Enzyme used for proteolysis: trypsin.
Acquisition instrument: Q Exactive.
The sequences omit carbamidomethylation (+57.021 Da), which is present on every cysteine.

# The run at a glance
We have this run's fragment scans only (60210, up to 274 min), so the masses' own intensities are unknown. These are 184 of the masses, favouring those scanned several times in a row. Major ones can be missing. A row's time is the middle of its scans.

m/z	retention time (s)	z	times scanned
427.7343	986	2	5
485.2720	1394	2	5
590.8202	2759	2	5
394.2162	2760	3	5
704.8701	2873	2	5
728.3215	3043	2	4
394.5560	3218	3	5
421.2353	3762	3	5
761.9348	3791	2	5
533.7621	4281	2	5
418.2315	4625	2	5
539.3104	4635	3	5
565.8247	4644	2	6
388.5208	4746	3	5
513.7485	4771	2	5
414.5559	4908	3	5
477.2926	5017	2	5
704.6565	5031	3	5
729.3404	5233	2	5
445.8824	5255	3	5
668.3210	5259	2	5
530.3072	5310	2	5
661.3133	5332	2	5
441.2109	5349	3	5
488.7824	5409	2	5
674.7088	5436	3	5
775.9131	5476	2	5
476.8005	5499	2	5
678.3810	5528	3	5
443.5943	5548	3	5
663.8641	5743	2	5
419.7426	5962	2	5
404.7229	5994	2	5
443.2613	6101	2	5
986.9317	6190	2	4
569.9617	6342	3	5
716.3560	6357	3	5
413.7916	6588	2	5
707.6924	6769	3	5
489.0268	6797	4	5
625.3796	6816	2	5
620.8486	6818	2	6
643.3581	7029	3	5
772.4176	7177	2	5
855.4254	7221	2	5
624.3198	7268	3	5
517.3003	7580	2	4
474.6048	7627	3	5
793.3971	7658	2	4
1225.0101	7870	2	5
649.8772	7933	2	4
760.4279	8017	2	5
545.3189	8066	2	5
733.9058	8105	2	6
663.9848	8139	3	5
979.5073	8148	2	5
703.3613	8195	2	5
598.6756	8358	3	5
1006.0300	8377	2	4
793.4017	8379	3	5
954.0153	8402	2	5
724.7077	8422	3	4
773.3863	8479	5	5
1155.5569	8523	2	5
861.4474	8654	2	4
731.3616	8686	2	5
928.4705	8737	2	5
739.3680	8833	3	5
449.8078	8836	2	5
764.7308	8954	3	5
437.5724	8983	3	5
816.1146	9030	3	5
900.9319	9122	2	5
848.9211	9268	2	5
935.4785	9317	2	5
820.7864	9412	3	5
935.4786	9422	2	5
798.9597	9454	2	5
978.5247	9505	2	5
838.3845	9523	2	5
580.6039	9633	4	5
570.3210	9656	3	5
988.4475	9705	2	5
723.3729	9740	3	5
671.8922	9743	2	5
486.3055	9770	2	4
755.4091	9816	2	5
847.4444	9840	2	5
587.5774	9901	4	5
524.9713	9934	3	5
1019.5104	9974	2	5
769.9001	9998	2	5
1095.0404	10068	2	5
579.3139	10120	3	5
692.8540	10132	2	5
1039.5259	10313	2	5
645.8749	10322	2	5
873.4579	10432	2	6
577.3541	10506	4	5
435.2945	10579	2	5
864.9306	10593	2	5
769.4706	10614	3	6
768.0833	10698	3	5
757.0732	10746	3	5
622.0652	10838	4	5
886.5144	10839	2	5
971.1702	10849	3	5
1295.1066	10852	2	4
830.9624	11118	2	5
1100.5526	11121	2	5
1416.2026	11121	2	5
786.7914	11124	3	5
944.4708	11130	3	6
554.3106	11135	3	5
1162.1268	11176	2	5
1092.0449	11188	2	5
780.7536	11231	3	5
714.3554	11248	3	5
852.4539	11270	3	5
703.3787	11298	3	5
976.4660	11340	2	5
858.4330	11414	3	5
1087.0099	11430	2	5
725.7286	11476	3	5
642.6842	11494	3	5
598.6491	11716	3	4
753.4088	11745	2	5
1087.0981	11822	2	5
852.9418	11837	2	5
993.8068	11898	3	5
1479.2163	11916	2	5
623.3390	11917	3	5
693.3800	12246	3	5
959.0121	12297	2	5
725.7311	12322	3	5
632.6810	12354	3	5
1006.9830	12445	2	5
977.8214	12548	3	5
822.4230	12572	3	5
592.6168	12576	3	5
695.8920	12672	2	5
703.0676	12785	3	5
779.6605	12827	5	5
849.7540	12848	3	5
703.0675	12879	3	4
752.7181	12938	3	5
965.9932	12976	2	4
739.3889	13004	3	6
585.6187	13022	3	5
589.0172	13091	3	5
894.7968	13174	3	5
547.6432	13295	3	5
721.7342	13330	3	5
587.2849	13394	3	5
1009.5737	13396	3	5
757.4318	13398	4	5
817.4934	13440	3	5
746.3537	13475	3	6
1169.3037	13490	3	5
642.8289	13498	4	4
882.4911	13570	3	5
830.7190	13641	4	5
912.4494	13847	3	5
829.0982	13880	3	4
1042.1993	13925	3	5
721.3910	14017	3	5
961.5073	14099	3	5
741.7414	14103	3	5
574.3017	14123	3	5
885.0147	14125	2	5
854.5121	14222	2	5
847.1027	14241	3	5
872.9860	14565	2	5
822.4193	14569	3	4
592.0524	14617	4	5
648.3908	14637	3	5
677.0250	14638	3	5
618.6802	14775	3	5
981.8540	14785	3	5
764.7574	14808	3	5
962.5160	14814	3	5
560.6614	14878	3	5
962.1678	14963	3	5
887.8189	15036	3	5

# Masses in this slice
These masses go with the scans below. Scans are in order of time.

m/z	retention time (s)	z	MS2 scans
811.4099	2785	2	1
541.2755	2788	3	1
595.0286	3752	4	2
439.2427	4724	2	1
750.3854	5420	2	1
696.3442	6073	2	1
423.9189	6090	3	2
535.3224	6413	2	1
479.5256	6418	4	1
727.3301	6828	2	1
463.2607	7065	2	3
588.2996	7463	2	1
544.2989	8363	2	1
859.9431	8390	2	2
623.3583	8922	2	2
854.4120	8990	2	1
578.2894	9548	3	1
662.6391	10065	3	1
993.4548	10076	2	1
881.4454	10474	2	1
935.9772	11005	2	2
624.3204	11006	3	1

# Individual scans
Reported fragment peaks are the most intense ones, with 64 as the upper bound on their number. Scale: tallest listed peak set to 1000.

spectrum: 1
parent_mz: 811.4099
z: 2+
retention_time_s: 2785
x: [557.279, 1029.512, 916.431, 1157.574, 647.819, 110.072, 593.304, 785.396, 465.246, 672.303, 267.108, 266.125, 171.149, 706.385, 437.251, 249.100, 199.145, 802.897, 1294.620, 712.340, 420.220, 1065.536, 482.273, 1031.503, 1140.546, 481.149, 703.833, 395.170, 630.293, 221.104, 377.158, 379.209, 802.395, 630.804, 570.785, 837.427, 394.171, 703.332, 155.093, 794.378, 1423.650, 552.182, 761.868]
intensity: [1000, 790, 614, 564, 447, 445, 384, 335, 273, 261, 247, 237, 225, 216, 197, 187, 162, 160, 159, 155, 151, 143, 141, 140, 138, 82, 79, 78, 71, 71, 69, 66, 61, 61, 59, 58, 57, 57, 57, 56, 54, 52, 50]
Peptide matches:
1. VVEHQIMLDHSTGR: 0.99
Annotated peaks:
110.072  imm. H
171.149  a_2
199.145  b_2
249.100  int EH-H2O
266.125  int HQ
267.108  int EH
377.158  int EHQ-H2O
379.209  int HQI
395.170  int EHQ
420.220  y_4
437.251  a_4
465.246  b_4
557.279  y_5
570.785  y_10-NH3++
593.304  b_5
647.819  y_11++
672.303  y_6
703.332  y_12-H2O++
703.833  y_12-NH3++
706.385  b_6
712.340  y_12++
761.868  y_13++
785.396  y_7
802.395  precursor-H2O++
802.897  precursor-NH3++
837.427  b_7
916.431  y_8
1029.512  y_9
1065.536  b_9
1140.546  y_10-NH3
1157.574  y_10
1294.620  y_11

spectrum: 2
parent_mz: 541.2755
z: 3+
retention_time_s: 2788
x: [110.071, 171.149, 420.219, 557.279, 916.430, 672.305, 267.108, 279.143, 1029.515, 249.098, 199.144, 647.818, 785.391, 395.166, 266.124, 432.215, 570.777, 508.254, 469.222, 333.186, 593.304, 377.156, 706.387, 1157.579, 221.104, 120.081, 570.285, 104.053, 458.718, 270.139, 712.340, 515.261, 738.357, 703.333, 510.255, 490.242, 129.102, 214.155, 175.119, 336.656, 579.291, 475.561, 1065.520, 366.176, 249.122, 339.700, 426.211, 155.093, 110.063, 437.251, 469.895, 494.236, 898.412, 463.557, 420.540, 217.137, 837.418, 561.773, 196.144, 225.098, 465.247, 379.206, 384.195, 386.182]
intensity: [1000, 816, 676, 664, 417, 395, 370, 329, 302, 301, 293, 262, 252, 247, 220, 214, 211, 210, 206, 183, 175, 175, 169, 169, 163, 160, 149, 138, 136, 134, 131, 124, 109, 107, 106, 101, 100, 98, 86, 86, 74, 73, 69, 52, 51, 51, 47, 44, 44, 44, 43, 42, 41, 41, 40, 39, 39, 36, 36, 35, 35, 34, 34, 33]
The same neutral mass as scan 1, at another charge and at about the same time. Recurring here: that scan's y_5, y_6, y_7, y_8, y_9, y_10, y_11++ and y_12++.
Peptide matches:
1. VVEHQIMLDHSTGR: 0.99
Annotated peaks:
104.053  imm. M
110.071  imm. H
171.149  a_2
175.119  y_1
199.144  b_2
225.098  int HS
249.098  int EH-H2O
266.124  int HQ
267.108  int EH
270.139  y_5-H2O++
279.143  y_5++
333.186  y_3
336.656  y_6++
366.176  int VEH
377.156  int EHQ-H2O
379.206  int HQI
384.195  y_7-H2O++
395.166  int EHQ
420.219  y_4
432.215  y_11+++
437.251  a_4
458.718  y_8++
465.247  b_4
494.236  int VEHQ
508.254  y_13+++
515.261  y_9++
557.279  y_5
570.285  y_10-H2O++
570.777  y_10-NH3++
579.291  y_10++
593.304  b_5
647.818  y_11++
672.305  y_6
703.333  y_12-H2O++
706.387  b_6
712.340  y_12++
785.391  y_7
898.412  y_8-H2O
916.430  y_8
1029.515  y_9
1157.579  y_10

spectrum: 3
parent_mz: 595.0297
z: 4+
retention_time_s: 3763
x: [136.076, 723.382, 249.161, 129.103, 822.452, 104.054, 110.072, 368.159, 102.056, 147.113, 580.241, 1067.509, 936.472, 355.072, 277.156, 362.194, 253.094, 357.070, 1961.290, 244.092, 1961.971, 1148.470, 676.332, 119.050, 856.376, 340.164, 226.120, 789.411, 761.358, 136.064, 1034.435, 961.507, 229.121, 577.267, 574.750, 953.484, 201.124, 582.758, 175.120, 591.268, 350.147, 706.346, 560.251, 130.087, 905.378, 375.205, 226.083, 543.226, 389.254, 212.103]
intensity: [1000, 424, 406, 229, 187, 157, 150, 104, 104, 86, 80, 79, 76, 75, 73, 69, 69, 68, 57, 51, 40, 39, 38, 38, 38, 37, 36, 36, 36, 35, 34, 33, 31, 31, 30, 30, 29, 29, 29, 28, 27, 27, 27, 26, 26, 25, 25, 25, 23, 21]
Peptide matches:
1. YLTEHPDPNNENMVGYNNKK: 0.90
Annotated peaks:
102.056  imm. E
104.054  imm. M
110.072  imm. H
129.103  y_1-H2O
130.087  y_1-NH3
136.076  imm. Y
147.113  y_1
212.103  int PN
226.083  int NE-H2O
244.092  int NE
249.161  a_2
277.156  b_2
350.147  int HPD
362.194  y_6++
368.159  int TEH
389.254  y_3
582.758  b_10-NH3++
591.268  b_10++
706.346  y_6-NH3
723.382  y_6
761.358  y_13++
822.452  y_7
856.376  b_7
936.472  y_8-NH3
953.484  y_8

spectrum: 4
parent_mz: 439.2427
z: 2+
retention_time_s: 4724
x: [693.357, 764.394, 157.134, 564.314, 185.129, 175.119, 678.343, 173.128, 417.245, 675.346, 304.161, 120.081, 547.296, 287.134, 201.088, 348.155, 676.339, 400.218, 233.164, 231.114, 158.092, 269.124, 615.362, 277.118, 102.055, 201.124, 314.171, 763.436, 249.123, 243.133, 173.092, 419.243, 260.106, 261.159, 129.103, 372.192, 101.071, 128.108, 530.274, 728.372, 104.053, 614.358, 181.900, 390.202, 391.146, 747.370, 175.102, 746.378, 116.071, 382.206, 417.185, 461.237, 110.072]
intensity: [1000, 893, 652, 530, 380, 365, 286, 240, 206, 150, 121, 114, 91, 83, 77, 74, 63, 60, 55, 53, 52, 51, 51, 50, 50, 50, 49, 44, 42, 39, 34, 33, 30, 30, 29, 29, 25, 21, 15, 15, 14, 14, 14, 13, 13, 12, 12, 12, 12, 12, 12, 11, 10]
Peptide matches: unidentified

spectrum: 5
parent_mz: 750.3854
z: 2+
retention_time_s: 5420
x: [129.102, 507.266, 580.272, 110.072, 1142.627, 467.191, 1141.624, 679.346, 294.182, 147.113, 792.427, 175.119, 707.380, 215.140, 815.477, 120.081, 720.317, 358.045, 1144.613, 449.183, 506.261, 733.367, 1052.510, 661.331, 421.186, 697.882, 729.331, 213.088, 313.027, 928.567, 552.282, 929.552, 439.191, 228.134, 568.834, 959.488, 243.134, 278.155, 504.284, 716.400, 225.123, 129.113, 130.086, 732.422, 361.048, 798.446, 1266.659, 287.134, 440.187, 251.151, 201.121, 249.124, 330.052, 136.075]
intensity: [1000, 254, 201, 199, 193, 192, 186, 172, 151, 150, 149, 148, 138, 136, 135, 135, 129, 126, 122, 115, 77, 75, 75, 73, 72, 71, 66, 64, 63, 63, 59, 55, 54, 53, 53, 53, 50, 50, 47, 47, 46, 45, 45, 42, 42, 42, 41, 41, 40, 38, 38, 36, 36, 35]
Peptide matches: unidentified

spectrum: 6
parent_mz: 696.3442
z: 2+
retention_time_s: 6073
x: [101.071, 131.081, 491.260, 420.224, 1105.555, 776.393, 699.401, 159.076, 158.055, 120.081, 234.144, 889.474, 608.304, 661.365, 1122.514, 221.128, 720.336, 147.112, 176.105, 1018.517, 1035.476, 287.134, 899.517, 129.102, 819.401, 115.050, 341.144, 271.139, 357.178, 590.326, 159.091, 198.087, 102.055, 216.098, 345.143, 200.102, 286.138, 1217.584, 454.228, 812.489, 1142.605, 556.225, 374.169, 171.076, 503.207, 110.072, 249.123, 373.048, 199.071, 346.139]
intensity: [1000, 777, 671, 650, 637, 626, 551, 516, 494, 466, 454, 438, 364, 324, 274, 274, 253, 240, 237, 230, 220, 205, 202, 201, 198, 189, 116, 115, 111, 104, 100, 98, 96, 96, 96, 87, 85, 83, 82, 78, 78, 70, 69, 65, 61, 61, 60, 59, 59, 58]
Peptide matches:
1. SAQSEIDAVAWSK: 0.99
Annotated peaks:
101.071  imm. Q
102.055  imm. E
129.102  y_1-H2O
131.081  a_2
147.112  y_1
159.076  b_2
159.091  imm. W
198.087  int QS-H2O
200.102  int AQ
216.098  int QS
234.144  y_2
286.138  int DAV
287.134  b_3
357.178  int DAVA
374.169  b_4
420.224  y_3
491.260  y_4
503.207  b_5
590.326  y_5
608.304  y_11-H2O++
661.365  y_6
776.393  y_7
889.474  y_8
1018.517  y_9
1105.555  y_10

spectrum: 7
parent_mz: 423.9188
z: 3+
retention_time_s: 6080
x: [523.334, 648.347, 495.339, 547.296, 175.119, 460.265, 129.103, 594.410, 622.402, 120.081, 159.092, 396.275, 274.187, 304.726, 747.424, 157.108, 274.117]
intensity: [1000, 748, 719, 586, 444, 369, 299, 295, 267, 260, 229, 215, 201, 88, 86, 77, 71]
Peptide matches: unknown

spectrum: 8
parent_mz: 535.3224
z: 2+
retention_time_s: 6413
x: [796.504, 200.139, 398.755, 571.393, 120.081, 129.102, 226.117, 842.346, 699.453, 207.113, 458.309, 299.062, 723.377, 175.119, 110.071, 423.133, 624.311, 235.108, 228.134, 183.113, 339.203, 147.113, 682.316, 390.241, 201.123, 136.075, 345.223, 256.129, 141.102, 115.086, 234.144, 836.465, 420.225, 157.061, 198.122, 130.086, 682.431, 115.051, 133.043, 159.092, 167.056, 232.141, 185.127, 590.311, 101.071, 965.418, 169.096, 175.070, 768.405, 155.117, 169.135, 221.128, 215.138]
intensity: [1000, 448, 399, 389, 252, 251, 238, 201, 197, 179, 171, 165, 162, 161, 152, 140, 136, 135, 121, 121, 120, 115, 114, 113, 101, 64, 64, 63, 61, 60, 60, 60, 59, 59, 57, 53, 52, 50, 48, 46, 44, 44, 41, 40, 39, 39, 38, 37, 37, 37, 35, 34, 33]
Peptide matches:
1. SSVPQLLIGR: 0.99
Annotated peaks:
101.071  imm. Q
157.061  b_2-H2O
175.070  b_2
175.119  y_1
232.141  y_2
256.129  b_3-H2O
339.203  int PQL
345.223  y_3
390.241  y_7-NH3++
398.755  y_7++
458.309  y_4
571.393  y_5
682.431  y_6-NH3
699.453  y_6
796.504  y_7

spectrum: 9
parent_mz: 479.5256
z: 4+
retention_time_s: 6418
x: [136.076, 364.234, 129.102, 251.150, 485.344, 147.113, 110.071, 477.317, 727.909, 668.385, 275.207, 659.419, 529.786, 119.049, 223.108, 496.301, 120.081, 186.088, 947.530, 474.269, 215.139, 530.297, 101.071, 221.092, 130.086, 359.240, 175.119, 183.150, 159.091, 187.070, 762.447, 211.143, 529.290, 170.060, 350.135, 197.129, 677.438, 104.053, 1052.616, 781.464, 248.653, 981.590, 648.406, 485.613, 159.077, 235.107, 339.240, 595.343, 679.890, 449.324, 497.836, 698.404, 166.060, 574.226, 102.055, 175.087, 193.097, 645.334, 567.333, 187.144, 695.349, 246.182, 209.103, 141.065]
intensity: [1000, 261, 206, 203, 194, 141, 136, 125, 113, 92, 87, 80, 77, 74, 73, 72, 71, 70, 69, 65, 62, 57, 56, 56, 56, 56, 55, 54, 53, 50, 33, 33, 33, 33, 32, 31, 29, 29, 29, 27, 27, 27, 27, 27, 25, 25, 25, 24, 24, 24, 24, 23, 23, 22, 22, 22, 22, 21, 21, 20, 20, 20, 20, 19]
Peptide matches:
1. LHLILSYQGQNYPIKK: 0.99
Annotated peaks:
101.071  imm. Q
110.071  imm. H
129.102  y_1-H2O
130.086  y_1-NH3
136.076  imm. Y
147.113  y_1
183.150  int PI-CO
186.088  int QG
211.143  int PI
251.150  b_2
275.207  y_2
339.240  int PIK
364.234  b_3
449.324  a_4
474.269  y_8++
477.317  b_4
485.344  y_4
529.786  y_9-NH3++
648.406  y_5
659.419  b_6-H2O
677.438  b_6
762.447  y_6
947.530  y_8

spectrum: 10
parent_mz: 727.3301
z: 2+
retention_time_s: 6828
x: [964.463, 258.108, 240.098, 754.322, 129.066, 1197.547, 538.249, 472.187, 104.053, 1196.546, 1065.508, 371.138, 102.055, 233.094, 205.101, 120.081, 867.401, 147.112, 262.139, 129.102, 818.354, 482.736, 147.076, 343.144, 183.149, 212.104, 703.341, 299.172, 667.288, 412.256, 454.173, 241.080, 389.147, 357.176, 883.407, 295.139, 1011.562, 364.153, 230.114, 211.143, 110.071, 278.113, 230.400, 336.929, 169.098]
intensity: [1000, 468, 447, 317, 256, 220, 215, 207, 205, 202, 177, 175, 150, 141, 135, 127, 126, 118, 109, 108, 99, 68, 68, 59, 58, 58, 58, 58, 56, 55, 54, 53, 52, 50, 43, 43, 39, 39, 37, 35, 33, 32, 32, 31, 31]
Peptide matches: unidentified

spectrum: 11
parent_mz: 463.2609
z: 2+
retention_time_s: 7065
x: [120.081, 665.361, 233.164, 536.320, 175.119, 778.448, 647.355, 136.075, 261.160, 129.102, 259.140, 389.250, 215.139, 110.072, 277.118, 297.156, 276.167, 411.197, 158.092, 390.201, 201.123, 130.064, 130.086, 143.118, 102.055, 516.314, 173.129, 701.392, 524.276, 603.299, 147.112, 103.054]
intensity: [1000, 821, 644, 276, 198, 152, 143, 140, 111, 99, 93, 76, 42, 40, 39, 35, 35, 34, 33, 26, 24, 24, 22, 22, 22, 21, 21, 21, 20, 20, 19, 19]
Peptide matches:
1. FIEKFNK: 0.95
Annotated peaks:
102.055  imm. E
120.081  imm. F
129.102  y_1-H2O
130.086  y_1-NH3
147.112  y_1
233.164  a_2
261.160  b_2
390.201  b_3
536.320  y_4
647.355  b_5-H2O
665.361  b_5
778.448  y_6

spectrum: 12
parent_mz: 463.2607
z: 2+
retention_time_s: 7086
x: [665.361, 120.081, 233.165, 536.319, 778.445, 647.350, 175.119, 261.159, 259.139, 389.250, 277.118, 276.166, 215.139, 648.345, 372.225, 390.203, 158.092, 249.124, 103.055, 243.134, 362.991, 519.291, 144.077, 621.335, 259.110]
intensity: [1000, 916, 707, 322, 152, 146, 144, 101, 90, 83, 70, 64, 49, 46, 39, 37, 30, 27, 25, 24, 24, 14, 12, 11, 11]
Same precursor as scan 11 and at about the same time. Shared peaks include scan 11's b_2, b_3, b_5, y_4 and y_6.
Peptide matches:
1. FIEKFNK: 0.80
2. FIEFKNK: 0.15
Annotated peaks under the best match:
120.081  imm. F
215.139  int IE-CO
233.165  a_2
243.134  int IE
261.159  b_2
390.203  b_3
519.291  y_4-NH3
536.319  y_4
647.350  b_5-H2O
648.345  b_5-NH3
665.361  b_5
778.445  y_6

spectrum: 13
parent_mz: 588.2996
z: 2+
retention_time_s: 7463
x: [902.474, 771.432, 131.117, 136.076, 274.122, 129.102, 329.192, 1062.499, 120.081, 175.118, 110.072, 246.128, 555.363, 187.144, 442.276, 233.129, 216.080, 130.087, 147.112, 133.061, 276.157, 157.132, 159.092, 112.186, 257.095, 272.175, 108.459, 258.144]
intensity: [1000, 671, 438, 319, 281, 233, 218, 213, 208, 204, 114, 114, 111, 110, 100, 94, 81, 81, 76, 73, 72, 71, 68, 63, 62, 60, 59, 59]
Peptide matches:
1. LCMSELLGPR: 0.99
Annotated peaks:
175.118  y_1
246.128  a_2
274.122  b_2
329.192  y_3
442.276  y_4
555.363  y_5
771.432  y_7
902.474  y_8
1062.499  y_9

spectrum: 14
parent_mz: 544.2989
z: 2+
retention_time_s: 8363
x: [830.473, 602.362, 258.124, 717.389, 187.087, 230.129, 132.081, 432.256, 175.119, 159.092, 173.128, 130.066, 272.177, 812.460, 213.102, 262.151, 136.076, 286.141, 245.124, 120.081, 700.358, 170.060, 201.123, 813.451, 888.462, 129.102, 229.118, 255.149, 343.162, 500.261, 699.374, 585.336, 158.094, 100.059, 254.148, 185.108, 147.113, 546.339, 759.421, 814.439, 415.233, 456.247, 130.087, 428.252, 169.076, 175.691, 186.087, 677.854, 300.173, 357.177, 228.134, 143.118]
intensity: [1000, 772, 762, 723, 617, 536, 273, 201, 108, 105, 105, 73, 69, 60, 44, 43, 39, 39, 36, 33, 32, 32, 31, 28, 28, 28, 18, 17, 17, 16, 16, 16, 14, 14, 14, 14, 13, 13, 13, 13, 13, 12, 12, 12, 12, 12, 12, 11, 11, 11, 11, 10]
Peptide matches:
1. AWLDGLGLSR: 0.99
Annotated peaks:
158.094  y_1-NH3
159.092  imm. W
173.128  int LS-CO
175.119  y_1
201.123  int LS
228.134  int GLG
229.118  int LD
230.129  a_2
245.124  y_2-NH3
258.124  b_2
262.151  y_2
272.177  int WL-CO
286.141  int LDG
300.173  int WL
343.162  int DGLG
415.233  y_4-NH3
432.256  y_4
500.261  y_9-NH3++
585.336  y_6-NH3
602.362  y_6
699.374  y_7-H2O
700.358  y_7-NH3
717.389  y_7
812.460  y_8-H2O
813.451  y_8-NH3
830.473  y_8

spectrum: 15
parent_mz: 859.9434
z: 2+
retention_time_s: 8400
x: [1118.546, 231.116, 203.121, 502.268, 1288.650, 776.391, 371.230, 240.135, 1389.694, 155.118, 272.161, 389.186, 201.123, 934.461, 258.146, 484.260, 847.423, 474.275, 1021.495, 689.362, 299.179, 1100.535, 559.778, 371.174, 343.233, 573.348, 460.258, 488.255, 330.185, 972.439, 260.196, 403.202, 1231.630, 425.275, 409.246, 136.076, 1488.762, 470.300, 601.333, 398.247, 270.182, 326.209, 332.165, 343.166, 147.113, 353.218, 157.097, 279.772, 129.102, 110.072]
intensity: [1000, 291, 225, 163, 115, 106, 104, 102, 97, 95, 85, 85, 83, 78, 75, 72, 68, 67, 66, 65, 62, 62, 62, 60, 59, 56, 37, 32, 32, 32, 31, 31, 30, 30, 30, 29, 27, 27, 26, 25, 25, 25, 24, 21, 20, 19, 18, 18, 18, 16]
Peptide matches:
1. VMVTGLPSSASWQDLK: 0.99
Annotated peaks:
129.102  y_1-H2O
147.113  y_1
201.123  int VT
203.121  a_2
231.116  b_2
240.135  int VTG-H2O
258.146  int VTG
260.196  y_2
272.161  int TGL
330.185  b_3
332.165  int MVT
371.230  int VTGL
389.186  int MVTG
460.258  a_5
488.255  b_5
559.778  y_10++
601.333  b_6
689.362  y_5
776.391  y_6
847.423  y_7
934.461  y_8
1021.495  y_9
1100.535  y_10-H2O
1118.546  y_10
1231.630  y_11
1288.650  y_12
1389.694  y_13
1488.762  y_14

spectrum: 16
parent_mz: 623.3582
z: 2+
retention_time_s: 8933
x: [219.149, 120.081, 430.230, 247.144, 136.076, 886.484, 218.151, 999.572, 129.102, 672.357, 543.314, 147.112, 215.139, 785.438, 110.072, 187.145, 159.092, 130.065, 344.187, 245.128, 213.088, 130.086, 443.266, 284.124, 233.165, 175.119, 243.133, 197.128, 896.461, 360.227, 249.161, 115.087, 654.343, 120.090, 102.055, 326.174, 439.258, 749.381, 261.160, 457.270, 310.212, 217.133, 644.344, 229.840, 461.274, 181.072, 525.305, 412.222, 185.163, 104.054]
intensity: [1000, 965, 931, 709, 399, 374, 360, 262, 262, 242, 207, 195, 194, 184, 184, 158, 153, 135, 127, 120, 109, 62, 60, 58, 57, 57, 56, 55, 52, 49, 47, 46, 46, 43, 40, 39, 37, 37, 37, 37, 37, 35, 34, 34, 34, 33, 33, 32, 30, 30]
Peptide matches:
1. VFLTIELPDAK: 0.99
Annotated peaks:
102.055  imm. E
120.081  imm. F
129.102  y_1-H2O
130.086  y_1-NH3
147.112  y_1
187.145  int LT-CO
197.128  int LT-H2O
213.088  int PD
215.139  int LT
218.151  y_2
219.149  a_2
233.165  int FL-CO
243.133  int IE
247.144  b_2
261.160  int FL
284.124  int PDA
360.227  b_3
412.222  y_4-H2O
430.230  y_4
443.266  b_4-H2O
461.274  b_4
525.305  y_5-H2O
543.314  y_5
654.343  y_6-H2O
672.357  y_6
785.438  y_7
886.484  y_8
999.572  y_9

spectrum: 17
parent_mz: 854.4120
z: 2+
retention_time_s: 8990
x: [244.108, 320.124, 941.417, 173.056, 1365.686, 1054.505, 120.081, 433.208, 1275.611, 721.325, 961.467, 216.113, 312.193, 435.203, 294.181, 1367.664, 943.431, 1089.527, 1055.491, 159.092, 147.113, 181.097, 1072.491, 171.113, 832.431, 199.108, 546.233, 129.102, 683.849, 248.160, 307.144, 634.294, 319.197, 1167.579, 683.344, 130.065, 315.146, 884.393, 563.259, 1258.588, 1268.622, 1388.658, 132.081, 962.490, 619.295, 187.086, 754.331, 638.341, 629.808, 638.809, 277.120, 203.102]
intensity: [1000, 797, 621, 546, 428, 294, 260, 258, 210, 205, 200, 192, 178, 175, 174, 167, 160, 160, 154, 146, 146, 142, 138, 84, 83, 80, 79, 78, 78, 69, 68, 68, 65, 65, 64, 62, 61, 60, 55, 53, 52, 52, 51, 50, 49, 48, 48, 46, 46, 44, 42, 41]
Peptide matches:
1. [Carbamyl]-EFLWQEGHTAFATK: 0.90
Annotated peaks:
120.081  imm. F
129.102  y_1-H2O
147.113  y_1
159.092  imm. W
173.056  b_1
248.160  y_2
319.197  y_3
320.124  b_2
433.208  b_3
832.431  y_8
961.467  y_9
1089.527  y_10
1258.588  y_11-NH3
1275.611  y_11

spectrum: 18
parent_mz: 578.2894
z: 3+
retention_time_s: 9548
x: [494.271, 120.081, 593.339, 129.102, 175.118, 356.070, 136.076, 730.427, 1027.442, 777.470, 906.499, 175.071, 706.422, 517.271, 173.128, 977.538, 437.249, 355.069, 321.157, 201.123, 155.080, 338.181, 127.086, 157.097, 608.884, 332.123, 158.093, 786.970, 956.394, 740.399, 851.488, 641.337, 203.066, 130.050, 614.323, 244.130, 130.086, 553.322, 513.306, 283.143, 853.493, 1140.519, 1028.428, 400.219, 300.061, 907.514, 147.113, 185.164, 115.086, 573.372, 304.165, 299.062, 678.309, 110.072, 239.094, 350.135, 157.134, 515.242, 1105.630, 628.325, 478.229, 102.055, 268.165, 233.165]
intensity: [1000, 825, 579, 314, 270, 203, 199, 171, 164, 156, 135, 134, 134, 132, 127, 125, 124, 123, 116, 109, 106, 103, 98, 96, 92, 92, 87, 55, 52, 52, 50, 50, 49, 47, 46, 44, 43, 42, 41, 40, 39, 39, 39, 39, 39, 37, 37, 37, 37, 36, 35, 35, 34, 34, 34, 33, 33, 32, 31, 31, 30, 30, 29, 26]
Peptide matches:
1. DSFYDKAEALVGVYR: 0.99
Annotated peaks:
102.055  imm. E
120.081  imm. F
129.102  int VG-CO
136.076  imm. Y
157.097  int VG
158.093  y_1-NH3
175.071  a_2
175.118  y_1
203.066  b_2
244.130  int DK
321.157  y_2-NH3
332.123  b_3-H2O
338.181  y_2
350.135  b_3
400.219  int KAEA
437.249  y_3
478.229  int YDKA
494.271  y_4
553.322  y_10++
593.339  y_5
706.422  y_6
777.470  y_7
906.499  y_8
956.394  b_8
977.538  y_9
1027.442  b_9
1105.630  y_10
1140.519  b_10

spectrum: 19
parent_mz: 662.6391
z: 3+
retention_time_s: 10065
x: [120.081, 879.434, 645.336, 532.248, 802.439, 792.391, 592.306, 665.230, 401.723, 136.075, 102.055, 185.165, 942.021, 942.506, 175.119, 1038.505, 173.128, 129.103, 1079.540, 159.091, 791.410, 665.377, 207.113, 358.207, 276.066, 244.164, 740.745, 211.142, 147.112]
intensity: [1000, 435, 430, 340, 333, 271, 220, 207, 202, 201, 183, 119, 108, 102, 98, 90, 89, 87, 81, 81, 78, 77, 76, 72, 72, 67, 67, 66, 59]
Peptide matches:
1. DCFNQIESLSFLENNR: 0.99
Annotated peaks:
102.055  imm. E
120.081  imm. F
175.119  y_1
276.066  b_2
532.248  y_4
645.336  y_5
665.230  b_5
792.391  y_6
879.434  y_7
1079.540  y_9

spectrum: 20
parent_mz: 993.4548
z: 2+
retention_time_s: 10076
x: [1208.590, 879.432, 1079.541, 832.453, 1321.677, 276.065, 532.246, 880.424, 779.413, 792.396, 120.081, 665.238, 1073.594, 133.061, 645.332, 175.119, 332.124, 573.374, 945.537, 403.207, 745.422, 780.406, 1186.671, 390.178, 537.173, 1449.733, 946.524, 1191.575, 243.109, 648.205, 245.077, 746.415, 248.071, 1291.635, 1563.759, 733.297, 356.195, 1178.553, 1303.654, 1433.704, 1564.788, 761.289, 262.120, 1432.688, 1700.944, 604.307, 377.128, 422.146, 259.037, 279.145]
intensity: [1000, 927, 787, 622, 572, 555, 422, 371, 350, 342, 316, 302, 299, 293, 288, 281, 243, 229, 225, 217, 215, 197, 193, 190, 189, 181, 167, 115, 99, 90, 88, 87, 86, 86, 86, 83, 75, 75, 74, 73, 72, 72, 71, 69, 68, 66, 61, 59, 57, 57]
Same neutral mass as scan 19, at another charge and at about the same time. Shared peaks include scan 19's b_2, b_5, y_1, y_4, y_5, y_6, y_7 and y_9.
Peptide matches:
1. DCFNQIESLSFLENNR: 0.99
Annotated peaks:
120.081  imm. F
175.119  y_1
243.109  int NQ
248.071  a_2
262.120  int FN
276.065  b_2
356.195  int NQI
390.178  int FNQ
403.207  y_3
532.246  y_4
537.173  b_4
645.332  y_5
648.205  b_5-NH3
665.238  b_5
761.289  b_6-NH3
792.396  y_6
879.432  y_7
1079.541  y_9
1191.575  y_10-NH3
1208.590  y_10
1303.654  y_11-H2O
1321.677  y_11
1432.688  y_12-NH3
1449.733  y_12
1563.759  y_13

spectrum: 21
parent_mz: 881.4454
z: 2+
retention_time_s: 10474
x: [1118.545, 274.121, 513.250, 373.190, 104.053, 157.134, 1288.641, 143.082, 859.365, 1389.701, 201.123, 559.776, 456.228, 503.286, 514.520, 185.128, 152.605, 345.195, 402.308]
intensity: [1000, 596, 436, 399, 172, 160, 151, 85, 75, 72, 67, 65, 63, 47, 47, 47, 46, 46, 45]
Peptide matches:
1. [Carbamyl]-VMVTGLPSSASWQDLK: 0.40
Annotated peaks:
104.053  imm. M
143.082  b_1
201.123  int VT
274.121  b_2
345.195  a_3
373.190  b_3
456.228  b_4-H2O
503.286  y_4
513.250  b_5-H2O
559.776  y_10++
1118.545  y_10
1288.641  y_12
1389.701  y_13

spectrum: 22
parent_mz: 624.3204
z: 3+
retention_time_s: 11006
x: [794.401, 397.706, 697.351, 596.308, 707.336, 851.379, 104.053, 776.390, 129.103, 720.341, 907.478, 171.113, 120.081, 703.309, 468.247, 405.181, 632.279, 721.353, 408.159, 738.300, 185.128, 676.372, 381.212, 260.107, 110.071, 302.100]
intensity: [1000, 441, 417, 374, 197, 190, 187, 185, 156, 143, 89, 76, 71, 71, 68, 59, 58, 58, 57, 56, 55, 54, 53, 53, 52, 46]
Peptide matches:
1. LAMQEFMILPTGASSFK: 0.99
Annotated peaks:
104.053  imm. M
120.081  imm. F
129.103  y_1-H2O
185.128  b_2
260.107  int MQ
381.212  y_3
397.706  y_8++
408.159  int EFM
468.247  y_4
596.308  y_6
697.351  y_7
703.309  b_6-NH3
720.341  b_6
776.390  y_8-H2O
794.401  y_8
851.379  b_7
907.478  y_9

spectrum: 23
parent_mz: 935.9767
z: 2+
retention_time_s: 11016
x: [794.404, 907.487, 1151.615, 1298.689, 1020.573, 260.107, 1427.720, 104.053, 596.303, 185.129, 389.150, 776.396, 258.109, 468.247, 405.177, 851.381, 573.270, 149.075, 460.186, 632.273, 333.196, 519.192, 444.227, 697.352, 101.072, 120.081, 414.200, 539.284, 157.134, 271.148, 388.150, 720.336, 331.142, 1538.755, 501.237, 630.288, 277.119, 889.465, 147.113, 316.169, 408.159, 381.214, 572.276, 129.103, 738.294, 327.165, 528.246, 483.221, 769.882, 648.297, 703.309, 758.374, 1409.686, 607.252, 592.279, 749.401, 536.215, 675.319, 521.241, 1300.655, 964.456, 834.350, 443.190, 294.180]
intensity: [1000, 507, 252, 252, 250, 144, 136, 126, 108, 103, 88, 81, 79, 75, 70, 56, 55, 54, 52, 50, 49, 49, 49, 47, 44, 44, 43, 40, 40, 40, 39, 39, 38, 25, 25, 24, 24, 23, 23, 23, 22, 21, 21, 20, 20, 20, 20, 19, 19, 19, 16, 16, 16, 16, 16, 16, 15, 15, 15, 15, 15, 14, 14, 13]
Same neutral mass as scan 22, at another charge and at about the same time. Shared peaks include that scan's b_6, b_7, y_3, y_4, y_6, y_7, y_8 and y_9.
Peptide matches:
1. LAMQEFMILPTGASSFK: 0.99
Annotated peaks:
101.072  imm. Q
104.053  imm. M
120.081  imm. F
129.103  y_1-H2O
147.113  y_1
157.134  a_2
185.129  b_2
258.109  int QE
260.107  int MQ
277.119  int EF
294.180  y_2
316.169  b_3
327.165  int PTGA
331.142  int AMQ
381.214  y_3
389.150  int MQE
405.177  int QEF
408.159  int EFM
414.200  int PTGAS
444.227  b_4
460.186  int AMQE
468.247  y_4
521.241  int EFMI
536.215  int MQEF
539.284  y_5
573.270  b_5
596.303  y_6
697.352  y_7
703.309  b_6-NH3
720.336  b_6
769.882  y_14-NH3++
776.396  y_8-H2O
794.404  y_8
834.350  b_7-NH3
851.381  b_7
907.487  y_9
964.456  b_8
1020.573  y_10
1151.615  y_11
1298.689  y_12
1427.720  y_13
1538.755  y_14-NH3

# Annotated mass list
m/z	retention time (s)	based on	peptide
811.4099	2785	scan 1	VVEHQIMLDHSTGR
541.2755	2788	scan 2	VVEHQIMLDHSTGR
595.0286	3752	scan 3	YLTEHPDPNNENMVGYNNKK
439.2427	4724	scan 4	unassigned
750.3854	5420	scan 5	unassigned
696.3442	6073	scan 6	SAQSEIDAVAWSK
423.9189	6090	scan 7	unassigned
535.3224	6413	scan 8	SSVPQLLIGR
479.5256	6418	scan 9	LHLILSYQGQNYPIKK
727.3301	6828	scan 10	unassigned
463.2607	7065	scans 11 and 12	FIEKFNK
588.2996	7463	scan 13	LCMSELLGPR
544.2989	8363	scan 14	AWLDGLGLSR
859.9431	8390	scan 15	VMVTGLPSSASWQDLK
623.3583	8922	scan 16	VFLTIELPDAK
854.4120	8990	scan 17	[Carbamyl]-EFLWQEGHTAFATK
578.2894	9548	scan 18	DSFYDKAEALVGVYR
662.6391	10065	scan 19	DCFNQIESLSFLENNR
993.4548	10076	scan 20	DCFNQIESLSFLENNR
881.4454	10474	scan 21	[Carbamyl]-VMVTGLPSSASWQDLK (only a guess)
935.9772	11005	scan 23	LAMQEFMILPTGASSFK
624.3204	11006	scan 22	LAMQEFMILPTGASSFK